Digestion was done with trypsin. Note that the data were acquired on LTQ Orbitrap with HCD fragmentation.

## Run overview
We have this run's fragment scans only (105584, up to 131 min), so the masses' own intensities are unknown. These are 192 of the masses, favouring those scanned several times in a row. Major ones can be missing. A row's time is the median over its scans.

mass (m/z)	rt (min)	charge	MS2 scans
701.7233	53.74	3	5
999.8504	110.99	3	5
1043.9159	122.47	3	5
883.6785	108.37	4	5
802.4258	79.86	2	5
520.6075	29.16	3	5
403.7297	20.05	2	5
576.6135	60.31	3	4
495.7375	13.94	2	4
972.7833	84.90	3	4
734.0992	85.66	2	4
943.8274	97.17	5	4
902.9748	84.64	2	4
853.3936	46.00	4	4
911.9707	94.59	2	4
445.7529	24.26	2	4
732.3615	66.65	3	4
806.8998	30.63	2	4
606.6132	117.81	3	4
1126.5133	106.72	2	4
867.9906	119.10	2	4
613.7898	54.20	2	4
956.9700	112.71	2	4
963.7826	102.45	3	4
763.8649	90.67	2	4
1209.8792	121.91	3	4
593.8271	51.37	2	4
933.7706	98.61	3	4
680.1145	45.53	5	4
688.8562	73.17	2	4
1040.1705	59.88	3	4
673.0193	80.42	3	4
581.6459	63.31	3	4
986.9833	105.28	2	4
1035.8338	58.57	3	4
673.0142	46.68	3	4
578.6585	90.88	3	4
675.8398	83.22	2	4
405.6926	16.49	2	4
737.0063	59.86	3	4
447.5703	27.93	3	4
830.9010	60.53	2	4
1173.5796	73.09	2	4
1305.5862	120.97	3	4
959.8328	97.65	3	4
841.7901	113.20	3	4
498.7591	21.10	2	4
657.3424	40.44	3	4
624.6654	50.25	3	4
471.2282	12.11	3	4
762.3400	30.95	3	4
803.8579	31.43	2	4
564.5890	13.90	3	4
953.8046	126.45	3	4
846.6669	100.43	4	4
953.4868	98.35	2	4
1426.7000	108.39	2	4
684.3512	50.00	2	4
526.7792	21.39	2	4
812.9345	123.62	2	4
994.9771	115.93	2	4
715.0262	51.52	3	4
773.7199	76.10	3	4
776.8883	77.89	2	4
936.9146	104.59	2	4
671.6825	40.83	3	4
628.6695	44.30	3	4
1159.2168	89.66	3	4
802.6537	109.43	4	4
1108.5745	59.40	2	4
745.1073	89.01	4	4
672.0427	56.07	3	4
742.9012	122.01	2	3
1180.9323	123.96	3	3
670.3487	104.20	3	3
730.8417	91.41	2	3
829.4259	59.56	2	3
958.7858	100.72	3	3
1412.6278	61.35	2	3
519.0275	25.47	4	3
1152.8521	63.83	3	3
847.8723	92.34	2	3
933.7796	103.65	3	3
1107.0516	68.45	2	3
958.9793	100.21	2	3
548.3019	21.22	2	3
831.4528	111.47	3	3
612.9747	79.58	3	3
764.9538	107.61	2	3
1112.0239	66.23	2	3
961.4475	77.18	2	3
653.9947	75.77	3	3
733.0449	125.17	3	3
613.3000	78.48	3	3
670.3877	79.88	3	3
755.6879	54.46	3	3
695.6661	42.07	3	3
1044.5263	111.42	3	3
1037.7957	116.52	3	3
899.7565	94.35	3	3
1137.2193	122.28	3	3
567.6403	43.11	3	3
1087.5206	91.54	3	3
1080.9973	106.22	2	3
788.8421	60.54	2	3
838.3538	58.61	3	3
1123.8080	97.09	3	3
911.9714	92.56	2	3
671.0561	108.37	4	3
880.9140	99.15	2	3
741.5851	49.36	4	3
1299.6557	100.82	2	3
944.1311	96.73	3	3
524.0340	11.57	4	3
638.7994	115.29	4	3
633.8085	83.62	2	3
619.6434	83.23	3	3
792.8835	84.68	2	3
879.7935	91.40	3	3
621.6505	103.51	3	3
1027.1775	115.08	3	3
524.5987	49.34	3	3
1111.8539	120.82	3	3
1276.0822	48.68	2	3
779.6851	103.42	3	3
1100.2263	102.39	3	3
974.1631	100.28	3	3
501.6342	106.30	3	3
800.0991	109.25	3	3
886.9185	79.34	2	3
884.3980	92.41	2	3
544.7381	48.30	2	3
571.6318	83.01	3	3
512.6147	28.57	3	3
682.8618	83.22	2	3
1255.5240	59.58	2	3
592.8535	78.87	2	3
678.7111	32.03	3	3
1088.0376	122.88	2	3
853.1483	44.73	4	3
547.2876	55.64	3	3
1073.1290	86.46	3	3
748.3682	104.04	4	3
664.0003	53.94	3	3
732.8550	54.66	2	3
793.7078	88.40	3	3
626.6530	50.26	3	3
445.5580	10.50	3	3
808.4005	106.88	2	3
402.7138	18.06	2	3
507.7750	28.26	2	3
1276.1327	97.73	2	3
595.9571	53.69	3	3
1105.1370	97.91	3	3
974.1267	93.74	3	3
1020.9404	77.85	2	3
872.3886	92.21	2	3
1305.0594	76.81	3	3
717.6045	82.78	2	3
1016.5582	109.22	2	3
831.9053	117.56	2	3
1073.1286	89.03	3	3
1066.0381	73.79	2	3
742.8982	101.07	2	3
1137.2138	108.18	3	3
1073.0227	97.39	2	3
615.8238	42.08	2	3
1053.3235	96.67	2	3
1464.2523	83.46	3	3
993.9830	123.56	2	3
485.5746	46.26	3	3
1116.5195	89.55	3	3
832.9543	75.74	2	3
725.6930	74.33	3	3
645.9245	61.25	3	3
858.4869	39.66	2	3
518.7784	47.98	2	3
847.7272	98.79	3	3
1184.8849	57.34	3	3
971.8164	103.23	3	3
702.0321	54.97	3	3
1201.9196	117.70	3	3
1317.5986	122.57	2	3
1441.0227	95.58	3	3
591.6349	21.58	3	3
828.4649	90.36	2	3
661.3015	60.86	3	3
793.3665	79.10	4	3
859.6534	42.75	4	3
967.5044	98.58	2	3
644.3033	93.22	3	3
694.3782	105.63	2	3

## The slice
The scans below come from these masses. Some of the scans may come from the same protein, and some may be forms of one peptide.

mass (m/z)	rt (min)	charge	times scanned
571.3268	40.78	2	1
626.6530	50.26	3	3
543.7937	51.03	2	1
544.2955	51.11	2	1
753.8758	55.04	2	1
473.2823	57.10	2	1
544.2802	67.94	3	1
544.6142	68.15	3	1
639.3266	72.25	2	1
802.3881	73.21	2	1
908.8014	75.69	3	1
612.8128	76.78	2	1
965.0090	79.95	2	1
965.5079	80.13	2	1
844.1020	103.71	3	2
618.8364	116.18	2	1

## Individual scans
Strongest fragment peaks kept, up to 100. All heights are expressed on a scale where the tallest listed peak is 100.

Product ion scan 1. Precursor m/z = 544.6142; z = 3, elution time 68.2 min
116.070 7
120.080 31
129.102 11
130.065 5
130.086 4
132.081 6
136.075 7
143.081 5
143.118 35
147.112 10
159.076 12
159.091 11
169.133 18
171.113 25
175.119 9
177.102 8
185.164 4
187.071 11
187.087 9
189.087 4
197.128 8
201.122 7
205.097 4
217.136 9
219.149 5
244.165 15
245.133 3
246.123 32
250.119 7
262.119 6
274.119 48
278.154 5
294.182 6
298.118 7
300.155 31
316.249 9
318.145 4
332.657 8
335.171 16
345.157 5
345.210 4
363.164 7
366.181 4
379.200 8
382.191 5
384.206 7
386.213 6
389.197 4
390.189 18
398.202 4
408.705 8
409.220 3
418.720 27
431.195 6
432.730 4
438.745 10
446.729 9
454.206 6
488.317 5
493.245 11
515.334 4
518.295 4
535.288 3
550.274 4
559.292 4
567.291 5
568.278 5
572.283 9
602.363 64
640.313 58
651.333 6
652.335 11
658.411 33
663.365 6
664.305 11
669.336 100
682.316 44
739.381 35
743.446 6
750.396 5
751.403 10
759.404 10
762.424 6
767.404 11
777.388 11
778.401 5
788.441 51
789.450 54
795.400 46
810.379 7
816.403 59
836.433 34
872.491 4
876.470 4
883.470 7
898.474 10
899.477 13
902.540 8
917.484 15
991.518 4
Matched peaks:
y1 +K	147.112
y2 +M	278.154
y3 +T	379.200
y4 +N	493.245
y5 +F	640.313
y6 +V	739.381
y7 +P	836.433
y7 2+	418.720
b5	454.206
b6 +L	567.291
b7 +D	682.316
b8 +L	795.400
b8 2+	398.202
b9 2+ +P	446.729
b10 +V	991.518
y1-H2O	129.102
y1-NH3	130.086
y14-H2O 2+	778.401
b7-H2O	664.305
b7-H2O 2+	332.657
b8-H2O	777.388
b8-H2O 2+	389.197
a8	767.404
internal-FNT-H2O	345.157
internal-FNT	363.164
internal-HLD	366.181
internal-PVFNT	559.292
F immonium	120.080
Top candidate: GGTTHLDLPVFNTMK selected as M+1
Match probability: 0.99

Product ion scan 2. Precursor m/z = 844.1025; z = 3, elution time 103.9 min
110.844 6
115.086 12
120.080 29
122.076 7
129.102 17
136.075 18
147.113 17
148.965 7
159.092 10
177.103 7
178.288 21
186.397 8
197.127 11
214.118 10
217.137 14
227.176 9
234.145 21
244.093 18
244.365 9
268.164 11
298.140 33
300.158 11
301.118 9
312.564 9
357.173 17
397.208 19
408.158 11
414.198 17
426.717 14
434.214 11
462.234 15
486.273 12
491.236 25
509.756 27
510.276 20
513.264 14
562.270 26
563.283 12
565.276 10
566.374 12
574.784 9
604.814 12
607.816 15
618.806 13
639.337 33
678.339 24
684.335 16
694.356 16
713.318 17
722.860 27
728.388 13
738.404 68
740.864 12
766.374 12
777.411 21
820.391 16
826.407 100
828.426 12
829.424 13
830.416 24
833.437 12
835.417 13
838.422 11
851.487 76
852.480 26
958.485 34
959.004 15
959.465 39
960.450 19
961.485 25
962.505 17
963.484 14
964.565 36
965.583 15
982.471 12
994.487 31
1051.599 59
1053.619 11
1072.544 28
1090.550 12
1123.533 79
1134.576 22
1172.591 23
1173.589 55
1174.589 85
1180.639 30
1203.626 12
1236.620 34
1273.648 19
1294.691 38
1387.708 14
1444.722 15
Matched peaks:
y1 +K	147.113
y2 +S	234.145
y3 +Y	397.208
y5 +EL	639.337
y6 +V	738.404
y7 +I	851.487
y8 +L	964.565
y9 +S	1051.599
y10 +E	1180.639
y11 +N	1294.691
b7	713.318
b8 +L	826.407
b9 2+ +P	462.234
b10 +A	994.487
b11 +E	1123.533
b11 2+	562.270
b12 +I	1236.620
b12 2+	618.806
y1-H2O	129.102
y17-NH3 2+	958.485
a2	115.086
parent-NH3 3+	838.422
internal-PAE	298.140
internal-PDRSDL	684.335
Y immonium	136.075
Top candidate: AAPDRSDLPAEINESLIVELYSK
Match probability: 0.99

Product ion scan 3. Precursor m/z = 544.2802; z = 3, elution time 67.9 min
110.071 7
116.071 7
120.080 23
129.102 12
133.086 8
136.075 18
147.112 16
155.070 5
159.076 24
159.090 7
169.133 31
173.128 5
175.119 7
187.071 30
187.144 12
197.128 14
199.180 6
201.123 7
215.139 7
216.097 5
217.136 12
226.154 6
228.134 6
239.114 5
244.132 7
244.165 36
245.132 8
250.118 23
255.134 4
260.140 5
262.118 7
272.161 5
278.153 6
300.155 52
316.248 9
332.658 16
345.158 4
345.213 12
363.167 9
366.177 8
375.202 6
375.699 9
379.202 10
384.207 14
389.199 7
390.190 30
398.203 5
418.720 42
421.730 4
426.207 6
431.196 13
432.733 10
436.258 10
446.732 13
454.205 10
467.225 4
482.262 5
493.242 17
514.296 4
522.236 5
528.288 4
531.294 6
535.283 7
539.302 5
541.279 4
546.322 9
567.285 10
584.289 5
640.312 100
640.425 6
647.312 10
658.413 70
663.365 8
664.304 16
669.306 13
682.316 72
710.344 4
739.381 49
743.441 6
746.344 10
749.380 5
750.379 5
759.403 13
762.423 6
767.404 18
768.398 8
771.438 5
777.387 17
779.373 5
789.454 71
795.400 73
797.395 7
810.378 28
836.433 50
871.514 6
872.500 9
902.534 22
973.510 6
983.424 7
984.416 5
Matched peaks:
y1 +K	147.112
y2 +M	278.153
y3 +T	379.202
y4 +N	493.242
y5 +F	640.312
y6 +V	739.381
y7 +P	836.433
y7 2+	418.720
b3 +GGT	216.097
b5 +TH	454.205
b6 +L	567.285
b7 +D	682.316
b8 +L	795.400
b8 2+	398.203
b9 2+ +P	446.732
y1-H2O	129.102
y13-NH3 2+	750.379
b7-H2O	664.304
b7-H2O 2+	332.658
b8-H2O	777.387
b8-H2O 2+	389.199
b10-H2O	973.510
a5	426.207
a8	767.404
internal-FNT-H2O	345.158
internal-FNT	363.167
internal-HLD	366.177
internal-THLD	467.225
H immonium	110.071
F immonium	120.080
Top candidate: GGTTHLDLPVFNTMK
Match probability: 0.99
Apparently also in the isolation window: DALMISLTPK (2+, m/z 544.81): b2 187.071, y2 244.165, b3 300.155, y3 345.213, b4 431.196, y6 658.413, y7 789.454, y8 902.534

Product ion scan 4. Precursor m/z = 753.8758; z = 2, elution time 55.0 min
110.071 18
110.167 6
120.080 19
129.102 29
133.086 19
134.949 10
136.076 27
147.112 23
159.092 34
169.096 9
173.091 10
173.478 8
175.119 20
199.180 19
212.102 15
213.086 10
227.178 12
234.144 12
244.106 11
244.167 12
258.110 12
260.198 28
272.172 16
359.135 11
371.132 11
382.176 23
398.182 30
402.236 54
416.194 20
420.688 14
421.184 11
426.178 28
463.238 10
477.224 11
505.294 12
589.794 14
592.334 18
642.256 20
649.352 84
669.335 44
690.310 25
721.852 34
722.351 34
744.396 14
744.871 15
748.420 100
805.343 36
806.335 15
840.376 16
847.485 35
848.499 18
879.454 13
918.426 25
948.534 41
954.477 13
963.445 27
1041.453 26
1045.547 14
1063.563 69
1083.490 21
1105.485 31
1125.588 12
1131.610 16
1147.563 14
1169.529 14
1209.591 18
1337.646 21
Matched peaks:
y1 +K	147.112
y2 +I	260.198
y5 +SGT	505.294
y6 +S	592.334
y7 +G	649.352
y8 +V	748.420
y9 +V	847.485
y10 +T	948.534
y11 +D	1063.563
b3 +AEG	258.110
y1-H2O	129.102
y11-H2O	1045.547
b4-H2O	426.178
b6-H2O	642.256
b8-H2O	840.376
a2	173.091
parent-H2O 2+	744.871
internal-GWD	359.135
W immonium	159.092
Top candidate: AEGWDTVVGSSGTIK
Match probability: 0.99

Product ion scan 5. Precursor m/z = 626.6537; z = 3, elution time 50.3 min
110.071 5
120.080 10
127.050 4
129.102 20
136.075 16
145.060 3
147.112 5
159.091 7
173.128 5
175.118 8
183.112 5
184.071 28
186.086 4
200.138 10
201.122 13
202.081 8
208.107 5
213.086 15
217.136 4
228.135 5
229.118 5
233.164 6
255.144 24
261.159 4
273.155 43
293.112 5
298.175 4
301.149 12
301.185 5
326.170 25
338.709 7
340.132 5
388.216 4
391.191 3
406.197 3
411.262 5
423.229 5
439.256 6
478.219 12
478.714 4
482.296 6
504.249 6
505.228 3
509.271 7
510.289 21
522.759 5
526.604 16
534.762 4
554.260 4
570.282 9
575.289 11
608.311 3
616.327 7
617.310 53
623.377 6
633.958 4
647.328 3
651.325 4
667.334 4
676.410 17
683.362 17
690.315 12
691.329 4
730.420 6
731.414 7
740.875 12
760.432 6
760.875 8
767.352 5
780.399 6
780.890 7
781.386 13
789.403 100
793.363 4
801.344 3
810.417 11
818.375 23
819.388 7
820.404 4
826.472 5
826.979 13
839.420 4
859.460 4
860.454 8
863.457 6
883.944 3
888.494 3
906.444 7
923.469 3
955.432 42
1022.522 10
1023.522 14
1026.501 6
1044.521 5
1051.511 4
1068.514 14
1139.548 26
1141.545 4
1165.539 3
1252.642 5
Matched peaks:
y1 +R	175.118
y5	504.249
y6 +A	575.289
y7 +D	690.315
y8 +Q	818.375
y9 +H	955.432
y9 2+	478.219
y10 +I	1068.514
y10 2+	534.762
y11 +A	1139.548
y11 2+	570.282
y12 +I	1252.642
y13 2+ +L	683.362
y14 2+ +D	740.875
y15 2+ +P	789.403
b2 +GS	145.060
b3 +G	202.081
b4 +V	301.149
y8-NH3	801.344
y15-H2O 2+	780.399
y15-NH3 2+	780.890
b2-H2O	127.050
b3-H2O	184.071
a4	273.155
internal-PDL	326.170
internal-PDLI	439.256
internal-PDLIA	510.289
internal-PDLIAI	623.377
H immonium	110.071
Top candidate: GSGVPDLIAIHQDASGNAR
Match probability: 0.99

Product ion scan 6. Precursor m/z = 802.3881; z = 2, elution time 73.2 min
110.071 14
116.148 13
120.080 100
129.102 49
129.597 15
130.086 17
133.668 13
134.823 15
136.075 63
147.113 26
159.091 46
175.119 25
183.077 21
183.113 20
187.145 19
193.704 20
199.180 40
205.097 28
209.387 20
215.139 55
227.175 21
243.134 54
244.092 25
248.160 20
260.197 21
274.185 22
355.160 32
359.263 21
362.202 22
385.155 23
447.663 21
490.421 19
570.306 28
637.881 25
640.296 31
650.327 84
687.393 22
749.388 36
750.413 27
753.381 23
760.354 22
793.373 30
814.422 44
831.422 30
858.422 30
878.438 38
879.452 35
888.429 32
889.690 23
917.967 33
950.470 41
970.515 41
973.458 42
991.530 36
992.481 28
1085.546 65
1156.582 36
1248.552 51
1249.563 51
Matched peaks:
y1 +K	147.113
y2 +T	248.160
y3 +N	362.202
y5 +YN[Deamidated]	640.296
y6 +L	753.381
y8 +GY	973.458
y11 +SGM	1248.552
b2 +EL	243.134
y1-H2O	129.102
y1-NH3	130.086
a2	215.139
parent-H2O 2+	793.373
Y immonium	136.075
y11 M+1	1249.563
Top candidate: ELLSGMGYLYN[Deamidated]NTK
Match probability: 0.90
Next best: ELLSGMGYLYNN[Deamidated]TK, 0.05
The doubt is over which residue is modified.

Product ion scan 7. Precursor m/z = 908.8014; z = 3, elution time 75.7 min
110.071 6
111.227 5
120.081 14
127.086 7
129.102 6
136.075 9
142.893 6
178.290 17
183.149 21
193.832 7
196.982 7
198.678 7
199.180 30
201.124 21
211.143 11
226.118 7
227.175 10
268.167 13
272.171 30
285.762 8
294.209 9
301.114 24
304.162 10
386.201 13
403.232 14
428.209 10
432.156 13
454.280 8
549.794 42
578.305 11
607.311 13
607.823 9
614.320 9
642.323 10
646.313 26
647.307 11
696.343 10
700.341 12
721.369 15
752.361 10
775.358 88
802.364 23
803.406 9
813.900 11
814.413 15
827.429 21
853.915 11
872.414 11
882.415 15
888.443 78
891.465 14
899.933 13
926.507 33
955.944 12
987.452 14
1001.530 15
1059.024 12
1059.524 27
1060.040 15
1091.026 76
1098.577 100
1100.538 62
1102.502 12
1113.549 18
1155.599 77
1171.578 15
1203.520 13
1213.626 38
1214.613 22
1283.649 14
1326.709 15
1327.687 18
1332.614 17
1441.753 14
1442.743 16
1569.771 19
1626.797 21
Matched peaks:
y2 +ER	304.162
y3 +V	403.232
y5 +QD	646.313
y6 +E	775.358
y7 +I	888.443
y8 +I	1001.530
y10 +GP	1155.599
y10 2+	578.305
y11 +Q	1283.649
y11 2+	642.323
y16 2+	899.933
b2 +LI	227.175
b8	827.429
b9 +V	926.507
b11 +TA	1098.577
b11 2+	549.794
b12 +D	1213.626
b12 2+	607.311
b13 +L	1326.709
b14 +D	1441.753
b14 2+	721.369
b15 +Q	1569.771
b16 +G	1626.797
b16 2+	813.900
y3-NH3	386.201
y19-NH3 2+	1091.026
b17-NH3 2+	853.915
a2	199.180
internal-PI-CO	183.149
internal-VT	201.124
internal-PI	211.143
internal-GPI	268.167
internal-DQG	301.114
H immonium	110.071
Y immonium	136.075
Top candidate: LIGATAHYVTADLDQGPIIEQDVER
Match probability: 0.99

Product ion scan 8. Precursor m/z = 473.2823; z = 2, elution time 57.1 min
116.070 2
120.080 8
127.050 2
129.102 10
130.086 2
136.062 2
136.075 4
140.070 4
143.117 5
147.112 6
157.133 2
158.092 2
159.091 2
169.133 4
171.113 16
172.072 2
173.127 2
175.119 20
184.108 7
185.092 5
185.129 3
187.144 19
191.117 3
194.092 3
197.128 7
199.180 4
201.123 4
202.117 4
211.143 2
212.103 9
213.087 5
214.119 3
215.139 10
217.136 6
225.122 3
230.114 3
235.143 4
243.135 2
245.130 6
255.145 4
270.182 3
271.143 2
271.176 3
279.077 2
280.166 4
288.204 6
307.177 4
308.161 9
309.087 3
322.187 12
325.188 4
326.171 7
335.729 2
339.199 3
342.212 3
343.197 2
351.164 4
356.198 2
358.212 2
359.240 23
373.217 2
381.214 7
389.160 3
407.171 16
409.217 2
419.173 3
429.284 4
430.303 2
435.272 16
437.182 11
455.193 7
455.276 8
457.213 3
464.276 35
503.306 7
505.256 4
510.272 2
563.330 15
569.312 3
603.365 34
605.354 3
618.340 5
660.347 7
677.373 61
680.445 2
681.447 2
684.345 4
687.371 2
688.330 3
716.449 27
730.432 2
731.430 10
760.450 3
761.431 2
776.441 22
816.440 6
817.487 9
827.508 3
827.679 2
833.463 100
Matched peaks:
y1 +R	175.119
y2 +L	288.204
y3 +A	359.240
y5 +ML	603.365
y6 +L	716.449
b2 +QT	230.114
b3 +L	343.197
y1-NH3	158.092
y2-NH3	271.176
y3-NH3	342.212
b2-H2O	212.103
b2-NH3	213.087
b3-H2O	325.188
b3-NH3	326.171
b4-NH3	457.213
b5-H2O	569.312
a2	202.117
parent-H2O 2+	464.276
Top candidate: QTLMLALR
Match probability: 0.99

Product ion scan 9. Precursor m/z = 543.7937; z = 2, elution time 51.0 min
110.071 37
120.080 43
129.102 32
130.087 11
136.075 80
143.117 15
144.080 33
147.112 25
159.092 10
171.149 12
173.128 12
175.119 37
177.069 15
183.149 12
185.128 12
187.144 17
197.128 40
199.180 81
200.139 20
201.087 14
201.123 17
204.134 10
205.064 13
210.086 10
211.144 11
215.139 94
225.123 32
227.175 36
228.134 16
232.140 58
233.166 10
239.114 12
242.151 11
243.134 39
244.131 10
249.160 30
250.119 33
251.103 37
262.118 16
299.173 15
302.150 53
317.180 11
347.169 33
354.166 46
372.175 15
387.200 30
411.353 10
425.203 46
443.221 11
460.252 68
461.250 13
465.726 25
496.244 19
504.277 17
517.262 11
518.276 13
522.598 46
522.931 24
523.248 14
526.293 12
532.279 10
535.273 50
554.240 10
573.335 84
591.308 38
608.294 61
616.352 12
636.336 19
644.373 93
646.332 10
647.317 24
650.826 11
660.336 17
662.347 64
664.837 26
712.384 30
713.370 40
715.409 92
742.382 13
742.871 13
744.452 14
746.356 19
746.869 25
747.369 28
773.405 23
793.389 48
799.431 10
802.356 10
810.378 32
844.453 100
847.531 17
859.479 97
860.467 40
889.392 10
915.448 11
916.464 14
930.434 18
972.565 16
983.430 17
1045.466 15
Matched peaks:
y1 +R	175.119
y2 +G	232.140
y3 +D	347.169
y4 +L	460.252
y5 +L	573.335
y6 +A	644.373
y7 +A	715.409
y8 +E	844.453
b2 +EL	243.134
b3 +E	372.175
b2-H2O	225.123
b3-H2O	354.166
b4-H2O	425.203
b5-H2O	496.244
a2	215.139
Top candidate: ELEAALLDGR
Match probability: 0.99
Apparently also in the isolation window: M[Oxidation]GPLGLDHMASSIER (3+, m/z 543.93): b2 205.064, y4 504.277, y5 591.308, y6 662.347, y7 793.389, y9 1045.466

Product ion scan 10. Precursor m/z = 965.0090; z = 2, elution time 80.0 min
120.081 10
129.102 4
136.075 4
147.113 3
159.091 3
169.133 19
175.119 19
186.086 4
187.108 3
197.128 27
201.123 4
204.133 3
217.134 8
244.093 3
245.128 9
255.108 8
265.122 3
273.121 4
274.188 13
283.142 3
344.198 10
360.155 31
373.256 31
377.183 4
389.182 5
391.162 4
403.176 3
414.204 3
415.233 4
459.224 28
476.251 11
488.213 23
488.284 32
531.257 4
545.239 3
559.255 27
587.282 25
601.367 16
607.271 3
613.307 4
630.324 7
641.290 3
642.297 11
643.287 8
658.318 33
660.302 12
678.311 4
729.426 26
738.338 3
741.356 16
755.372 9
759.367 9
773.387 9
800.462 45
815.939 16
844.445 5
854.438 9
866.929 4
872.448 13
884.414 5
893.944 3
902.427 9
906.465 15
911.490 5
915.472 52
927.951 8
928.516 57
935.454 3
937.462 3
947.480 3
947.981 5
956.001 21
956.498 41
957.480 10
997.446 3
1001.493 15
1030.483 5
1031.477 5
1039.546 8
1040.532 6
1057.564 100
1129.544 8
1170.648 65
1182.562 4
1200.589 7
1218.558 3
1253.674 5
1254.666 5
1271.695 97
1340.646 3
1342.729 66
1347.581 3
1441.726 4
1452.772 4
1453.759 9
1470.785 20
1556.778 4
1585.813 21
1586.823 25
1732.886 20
Matched peaks:
y1 +R	175.119
y2 +V	274.188
y3 +V	373.256
y4 +D	488.284
y5 +I	601.367
y6 +Q	729.426
y7 +A	800.462
y8 +Q	928.516
y9 +E	1057.564
y10 +L	1170.648
y11 +T	1271.695
y12 +A	1342.729
y13 +Q	1470.785
y14 +D	1585.813
y15 +F	1732.886
y16 2+ +P	915.472
b2 +VP	197.128
b3 +F	344.198
b4 +D	459.224
b5 +Q	587.282
b6 +A	658.318
b7 +T	759.367
b8 +L	872.448
b9 +E	1001.493
b10 +Q	1129.544
b11 +A	1200.589
b13 +QI	1441.726
y8-NH3	911.490
y9-H2O	1039.546
y9-NH3	1040.532
y11-H2O	1253.674
y11-NH3	1254.666
y13-H2O	1452.772
y13-NH3	1453.759
y16-H2O 2+	906.465
b6-NH3	641.290
b7-H2O	741.356
b8-H2O	854.438
a2	169.133
a6	630.324
parent-H2O 2+	956.001
parent-NH3 2+	956.498
internal-PF-CO	217.134
internal-DQ	244.093
internal-PF	245.128
internal-PFD	360.155
internal-FDQ	391.162
internal-PFDQ	488.213
internal-PFDQA	559.255
internal-PFDQAT	660.302
F immonium	120.081
y14 M+1	1586.823
Top candidate: VPFDQATLEQAQIDVVR
Match probability: 0.99

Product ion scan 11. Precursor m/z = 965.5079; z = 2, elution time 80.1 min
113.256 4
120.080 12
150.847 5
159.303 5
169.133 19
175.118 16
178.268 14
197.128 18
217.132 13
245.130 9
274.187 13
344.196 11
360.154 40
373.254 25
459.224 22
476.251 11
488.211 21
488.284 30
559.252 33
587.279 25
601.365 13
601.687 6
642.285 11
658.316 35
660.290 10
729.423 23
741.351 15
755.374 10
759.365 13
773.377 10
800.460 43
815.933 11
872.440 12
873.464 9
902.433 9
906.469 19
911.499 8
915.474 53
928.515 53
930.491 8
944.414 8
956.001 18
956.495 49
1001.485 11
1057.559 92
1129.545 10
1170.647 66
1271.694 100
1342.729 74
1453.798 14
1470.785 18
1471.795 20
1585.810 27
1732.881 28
Matched peaks:
y1 +R	175.118
y2 +V	274.187
y3 +V	373.254
y4 +D	488.284
y5 +I	601.365
y6 +Q	729.423
y7 +A	800.460
y8 +Q	928.515
y9 +E	1057.559
y10 +L	1170.647
y11 +T	1271.694
y12 +A	1342.729
y13 +Q	1470.785
y14 +D	1585.810
y15 +F	1732.881
y16 2+ +P	915.474
b2 +VP	197.128
b3 +F	344.196
b4 +D	459.224
b5 +Q	587.279
b6 +A	658.316
b7 +T	759.365
b8 +L	872.440
b9 +E	1001.485
b10 +Q	1129.545
y8-NH3	911.499
y16-H2O 2+	906.469
b7-H2O	741.351
a2	169.133
parent-H2O 2+	956.001
parent-NH3 2+	956.495
internal-PF-CO	217.132
internal-PF	245.130
internal-PFD	360.154
internal-PFDQ	488.211
internal-PFDQA	559.252
F immonium	120.080
y13 M+1	1471.795
Top candidate: VPFDQATLEQAQIDVVR selected as M+1
Match probability: 0.99

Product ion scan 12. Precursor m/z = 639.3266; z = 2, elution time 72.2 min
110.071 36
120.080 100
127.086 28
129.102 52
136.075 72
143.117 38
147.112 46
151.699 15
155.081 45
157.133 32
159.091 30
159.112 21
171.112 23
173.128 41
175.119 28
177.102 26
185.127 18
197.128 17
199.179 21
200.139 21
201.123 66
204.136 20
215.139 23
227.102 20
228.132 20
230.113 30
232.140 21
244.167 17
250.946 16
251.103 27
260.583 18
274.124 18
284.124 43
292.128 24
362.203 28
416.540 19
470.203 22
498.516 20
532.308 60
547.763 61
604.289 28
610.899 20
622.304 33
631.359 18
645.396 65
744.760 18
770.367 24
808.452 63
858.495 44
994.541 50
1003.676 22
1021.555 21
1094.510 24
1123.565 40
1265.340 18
Matched peaks:
y1 +K	147.112
y2 +G	204.136
y4 +SA	362.203
y6 +GL	532.308
y7 +I	645.396
y8 +Y	808.452
y9 +W	994.541
y10 +E	1123.565
b2 +GP	155.081
b3 +E	284.124
b4 +W	470.203
y1-H2O	129.102
a2	127.086
Y immonium	136.075
W immonium	159.091
Top candidate: GPEWYIGLSAGK
Match probability: 0.90

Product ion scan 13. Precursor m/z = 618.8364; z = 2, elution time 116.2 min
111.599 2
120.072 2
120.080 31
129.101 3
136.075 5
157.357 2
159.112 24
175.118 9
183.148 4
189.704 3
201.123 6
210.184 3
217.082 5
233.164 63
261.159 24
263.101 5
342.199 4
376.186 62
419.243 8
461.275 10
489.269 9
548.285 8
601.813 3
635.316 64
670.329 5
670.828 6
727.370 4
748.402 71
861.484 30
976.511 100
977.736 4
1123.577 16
Matched peaks:
y1 +R	175.118
y3 +MI	419.243
y4 +E	548.285
y5 +S	635.316
y6 +I	748.402
y7 +I	861.484
y8 +D	976.511
y9 +F	1123.577
b2 +LF	261.159
b3 +D	376.186
b4 +I	489.269
a2	233.164
a4	461.275
internal-IS	201.123
internal-SE	217.082
internal-FD	263.101
internal-DII	342.199
F immonium	120.080
Top candidate: LFDIISEMIR
Match probability: 0.99

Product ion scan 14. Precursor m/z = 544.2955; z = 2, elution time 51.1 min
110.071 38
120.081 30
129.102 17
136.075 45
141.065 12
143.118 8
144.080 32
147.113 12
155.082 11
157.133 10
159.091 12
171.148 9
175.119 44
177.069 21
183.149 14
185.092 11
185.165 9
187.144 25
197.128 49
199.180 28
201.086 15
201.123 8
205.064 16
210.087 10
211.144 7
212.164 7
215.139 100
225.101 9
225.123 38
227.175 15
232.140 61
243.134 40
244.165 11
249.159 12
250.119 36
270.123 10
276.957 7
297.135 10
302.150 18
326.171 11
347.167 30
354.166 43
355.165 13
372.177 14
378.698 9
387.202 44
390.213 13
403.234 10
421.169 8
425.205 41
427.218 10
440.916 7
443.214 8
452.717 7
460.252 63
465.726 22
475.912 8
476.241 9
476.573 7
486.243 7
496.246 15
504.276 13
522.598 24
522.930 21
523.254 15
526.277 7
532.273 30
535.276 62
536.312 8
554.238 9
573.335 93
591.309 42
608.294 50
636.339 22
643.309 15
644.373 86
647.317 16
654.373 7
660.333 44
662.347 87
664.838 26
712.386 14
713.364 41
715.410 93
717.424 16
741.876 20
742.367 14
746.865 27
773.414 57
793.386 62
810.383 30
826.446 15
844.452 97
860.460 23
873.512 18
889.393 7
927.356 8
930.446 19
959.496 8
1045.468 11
Matched peaks:
y1 +R	175.119
y2 +G	232.140
y3 +D	347.167
y4 +L	460.252
y5 +L	573.335
y6 +A	644.373
y7 +A	715.410
y8 +E	844.452
b2 +EL	243.134
b3 +E	372.177
b4 +A	443.214
y8-H2O	826.446
b2-H2O	225.123
b3-H2O	354.166
b4-H2O	425.205
a2	215.139
parent-NH3 2+	535.276
Top candidate: ELEAALLDGR selected as M+1
Match probability: 0.99

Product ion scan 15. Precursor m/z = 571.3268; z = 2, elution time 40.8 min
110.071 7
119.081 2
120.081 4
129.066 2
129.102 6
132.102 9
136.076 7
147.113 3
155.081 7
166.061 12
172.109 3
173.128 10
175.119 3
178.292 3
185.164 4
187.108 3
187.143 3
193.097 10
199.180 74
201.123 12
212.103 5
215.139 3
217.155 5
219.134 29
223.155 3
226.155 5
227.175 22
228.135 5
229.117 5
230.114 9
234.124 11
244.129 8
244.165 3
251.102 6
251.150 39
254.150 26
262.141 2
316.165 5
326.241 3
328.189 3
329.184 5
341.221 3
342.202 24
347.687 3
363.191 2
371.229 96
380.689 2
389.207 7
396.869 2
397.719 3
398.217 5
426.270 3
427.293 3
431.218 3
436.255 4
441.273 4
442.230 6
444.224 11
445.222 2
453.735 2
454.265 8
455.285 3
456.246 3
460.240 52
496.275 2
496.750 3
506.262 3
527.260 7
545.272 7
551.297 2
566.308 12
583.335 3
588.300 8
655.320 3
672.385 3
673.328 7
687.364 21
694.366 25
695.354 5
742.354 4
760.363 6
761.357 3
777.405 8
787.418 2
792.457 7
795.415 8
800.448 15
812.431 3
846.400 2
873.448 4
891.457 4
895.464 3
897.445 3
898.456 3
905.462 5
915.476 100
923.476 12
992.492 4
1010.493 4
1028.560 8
Matched peaks:
y1 +K	147.113
y2 +D	262.141
y3 +T	363.191
y4 +P	460.240
y5 +Q	588.300
y6 +V	687.364
y7 +I	800.448
y8 +D	915.476
y9 +I	1028.560
b2 +LI	227.175
b3 +D	342.202
b4 +I	455.285
y1-H2O	129.102
y2-H2O	244.129
y4-H2O	442.230
y8-NH3	898.456
a2	199.180
a4	427.293
internal-DIV	328.189
internal-IVQ	341.221
internal-IDIV	441.273
internal-DIVQ	456.246
Top candidate: LIDIVQPTDK
Match probability: 0.99

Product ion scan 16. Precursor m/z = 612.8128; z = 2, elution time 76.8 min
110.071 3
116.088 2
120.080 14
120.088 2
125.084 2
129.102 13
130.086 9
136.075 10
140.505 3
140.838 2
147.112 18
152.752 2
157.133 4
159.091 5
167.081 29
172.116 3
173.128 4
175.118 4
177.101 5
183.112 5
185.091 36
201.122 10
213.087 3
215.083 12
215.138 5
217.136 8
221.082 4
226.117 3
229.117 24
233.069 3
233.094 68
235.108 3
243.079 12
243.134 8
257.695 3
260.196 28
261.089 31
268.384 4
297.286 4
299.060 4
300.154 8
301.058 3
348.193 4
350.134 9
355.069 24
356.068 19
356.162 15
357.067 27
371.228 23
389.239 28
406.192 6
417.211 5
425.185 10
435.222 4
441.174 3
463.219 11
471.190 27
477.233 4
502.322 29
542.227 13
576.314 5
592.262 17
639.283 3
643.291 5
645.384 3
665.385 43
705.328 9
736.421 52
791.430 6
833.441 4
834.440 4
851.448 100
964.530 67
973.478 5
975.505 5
Matched peaks:
y1 +K	147.112
y2 +L	260.196
y3 +E	389.239
y4 +I	502.322
y5 +Y	665.385
y6 +A	736.421
y7 +D	851.448
y8 +L	964.530
b2 +EM	261.089
y1-H2O	129.102
y1-NH3	130.086
y3-H2O	371.228
y7-H2O	833.441
b2-H2O	243.079
b3-H2O	356.162
b4-H2O	471.190
b5-H2O	542.227
a2	233.094
internal-LD-CO	201.122
internal-IE-CO	215.138
internal-LD	229.117
internal-AY	235.108
internal-IE	243.134
internal-LDA	300.154
internal-AYI	348.193
internal-DAY	350.134
internal-LDAY	463.219
internal-AYIE	477.233
Y immonium	136.075
Top candidate: EMLDAYIELK
Match probability: 0.99

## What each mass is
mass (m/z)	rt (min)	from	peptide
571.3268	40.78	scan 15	LIDIVQPTDK
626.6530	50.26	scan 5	GSGVPDLIAIHQDASGNAR
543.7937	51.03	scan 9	ELEAALLDGR
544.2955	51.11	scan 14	ELEAALLDGR selected as M+1
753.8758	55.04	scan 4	AEGWDTVVGSSGTIK
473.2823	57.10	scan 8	QTLMLALR
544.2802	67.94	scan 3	GGTTHLDLPVFNTMK
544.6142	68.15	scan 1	GGTTHLDLPVFNTMK selected as M+1
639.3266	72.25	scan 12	GPEWYIGLSAGK
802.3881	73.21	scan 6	ELLSGMGYLYN[Deamidated]NTK (site uncertain)
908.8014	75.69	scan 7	LIGATAHYVTADLDQGPIIEQDVER
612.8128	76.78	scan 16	EMLDAYIELK
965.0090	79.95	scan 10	VPFDQATLEQAQIDVVR
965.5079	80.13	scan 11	VPFDQATLEQAQIDVVR selected as M+1
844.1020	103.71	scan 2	AAPDRSDLPAEINESLIVELYSK
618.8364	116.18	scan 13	LFDIISEMIR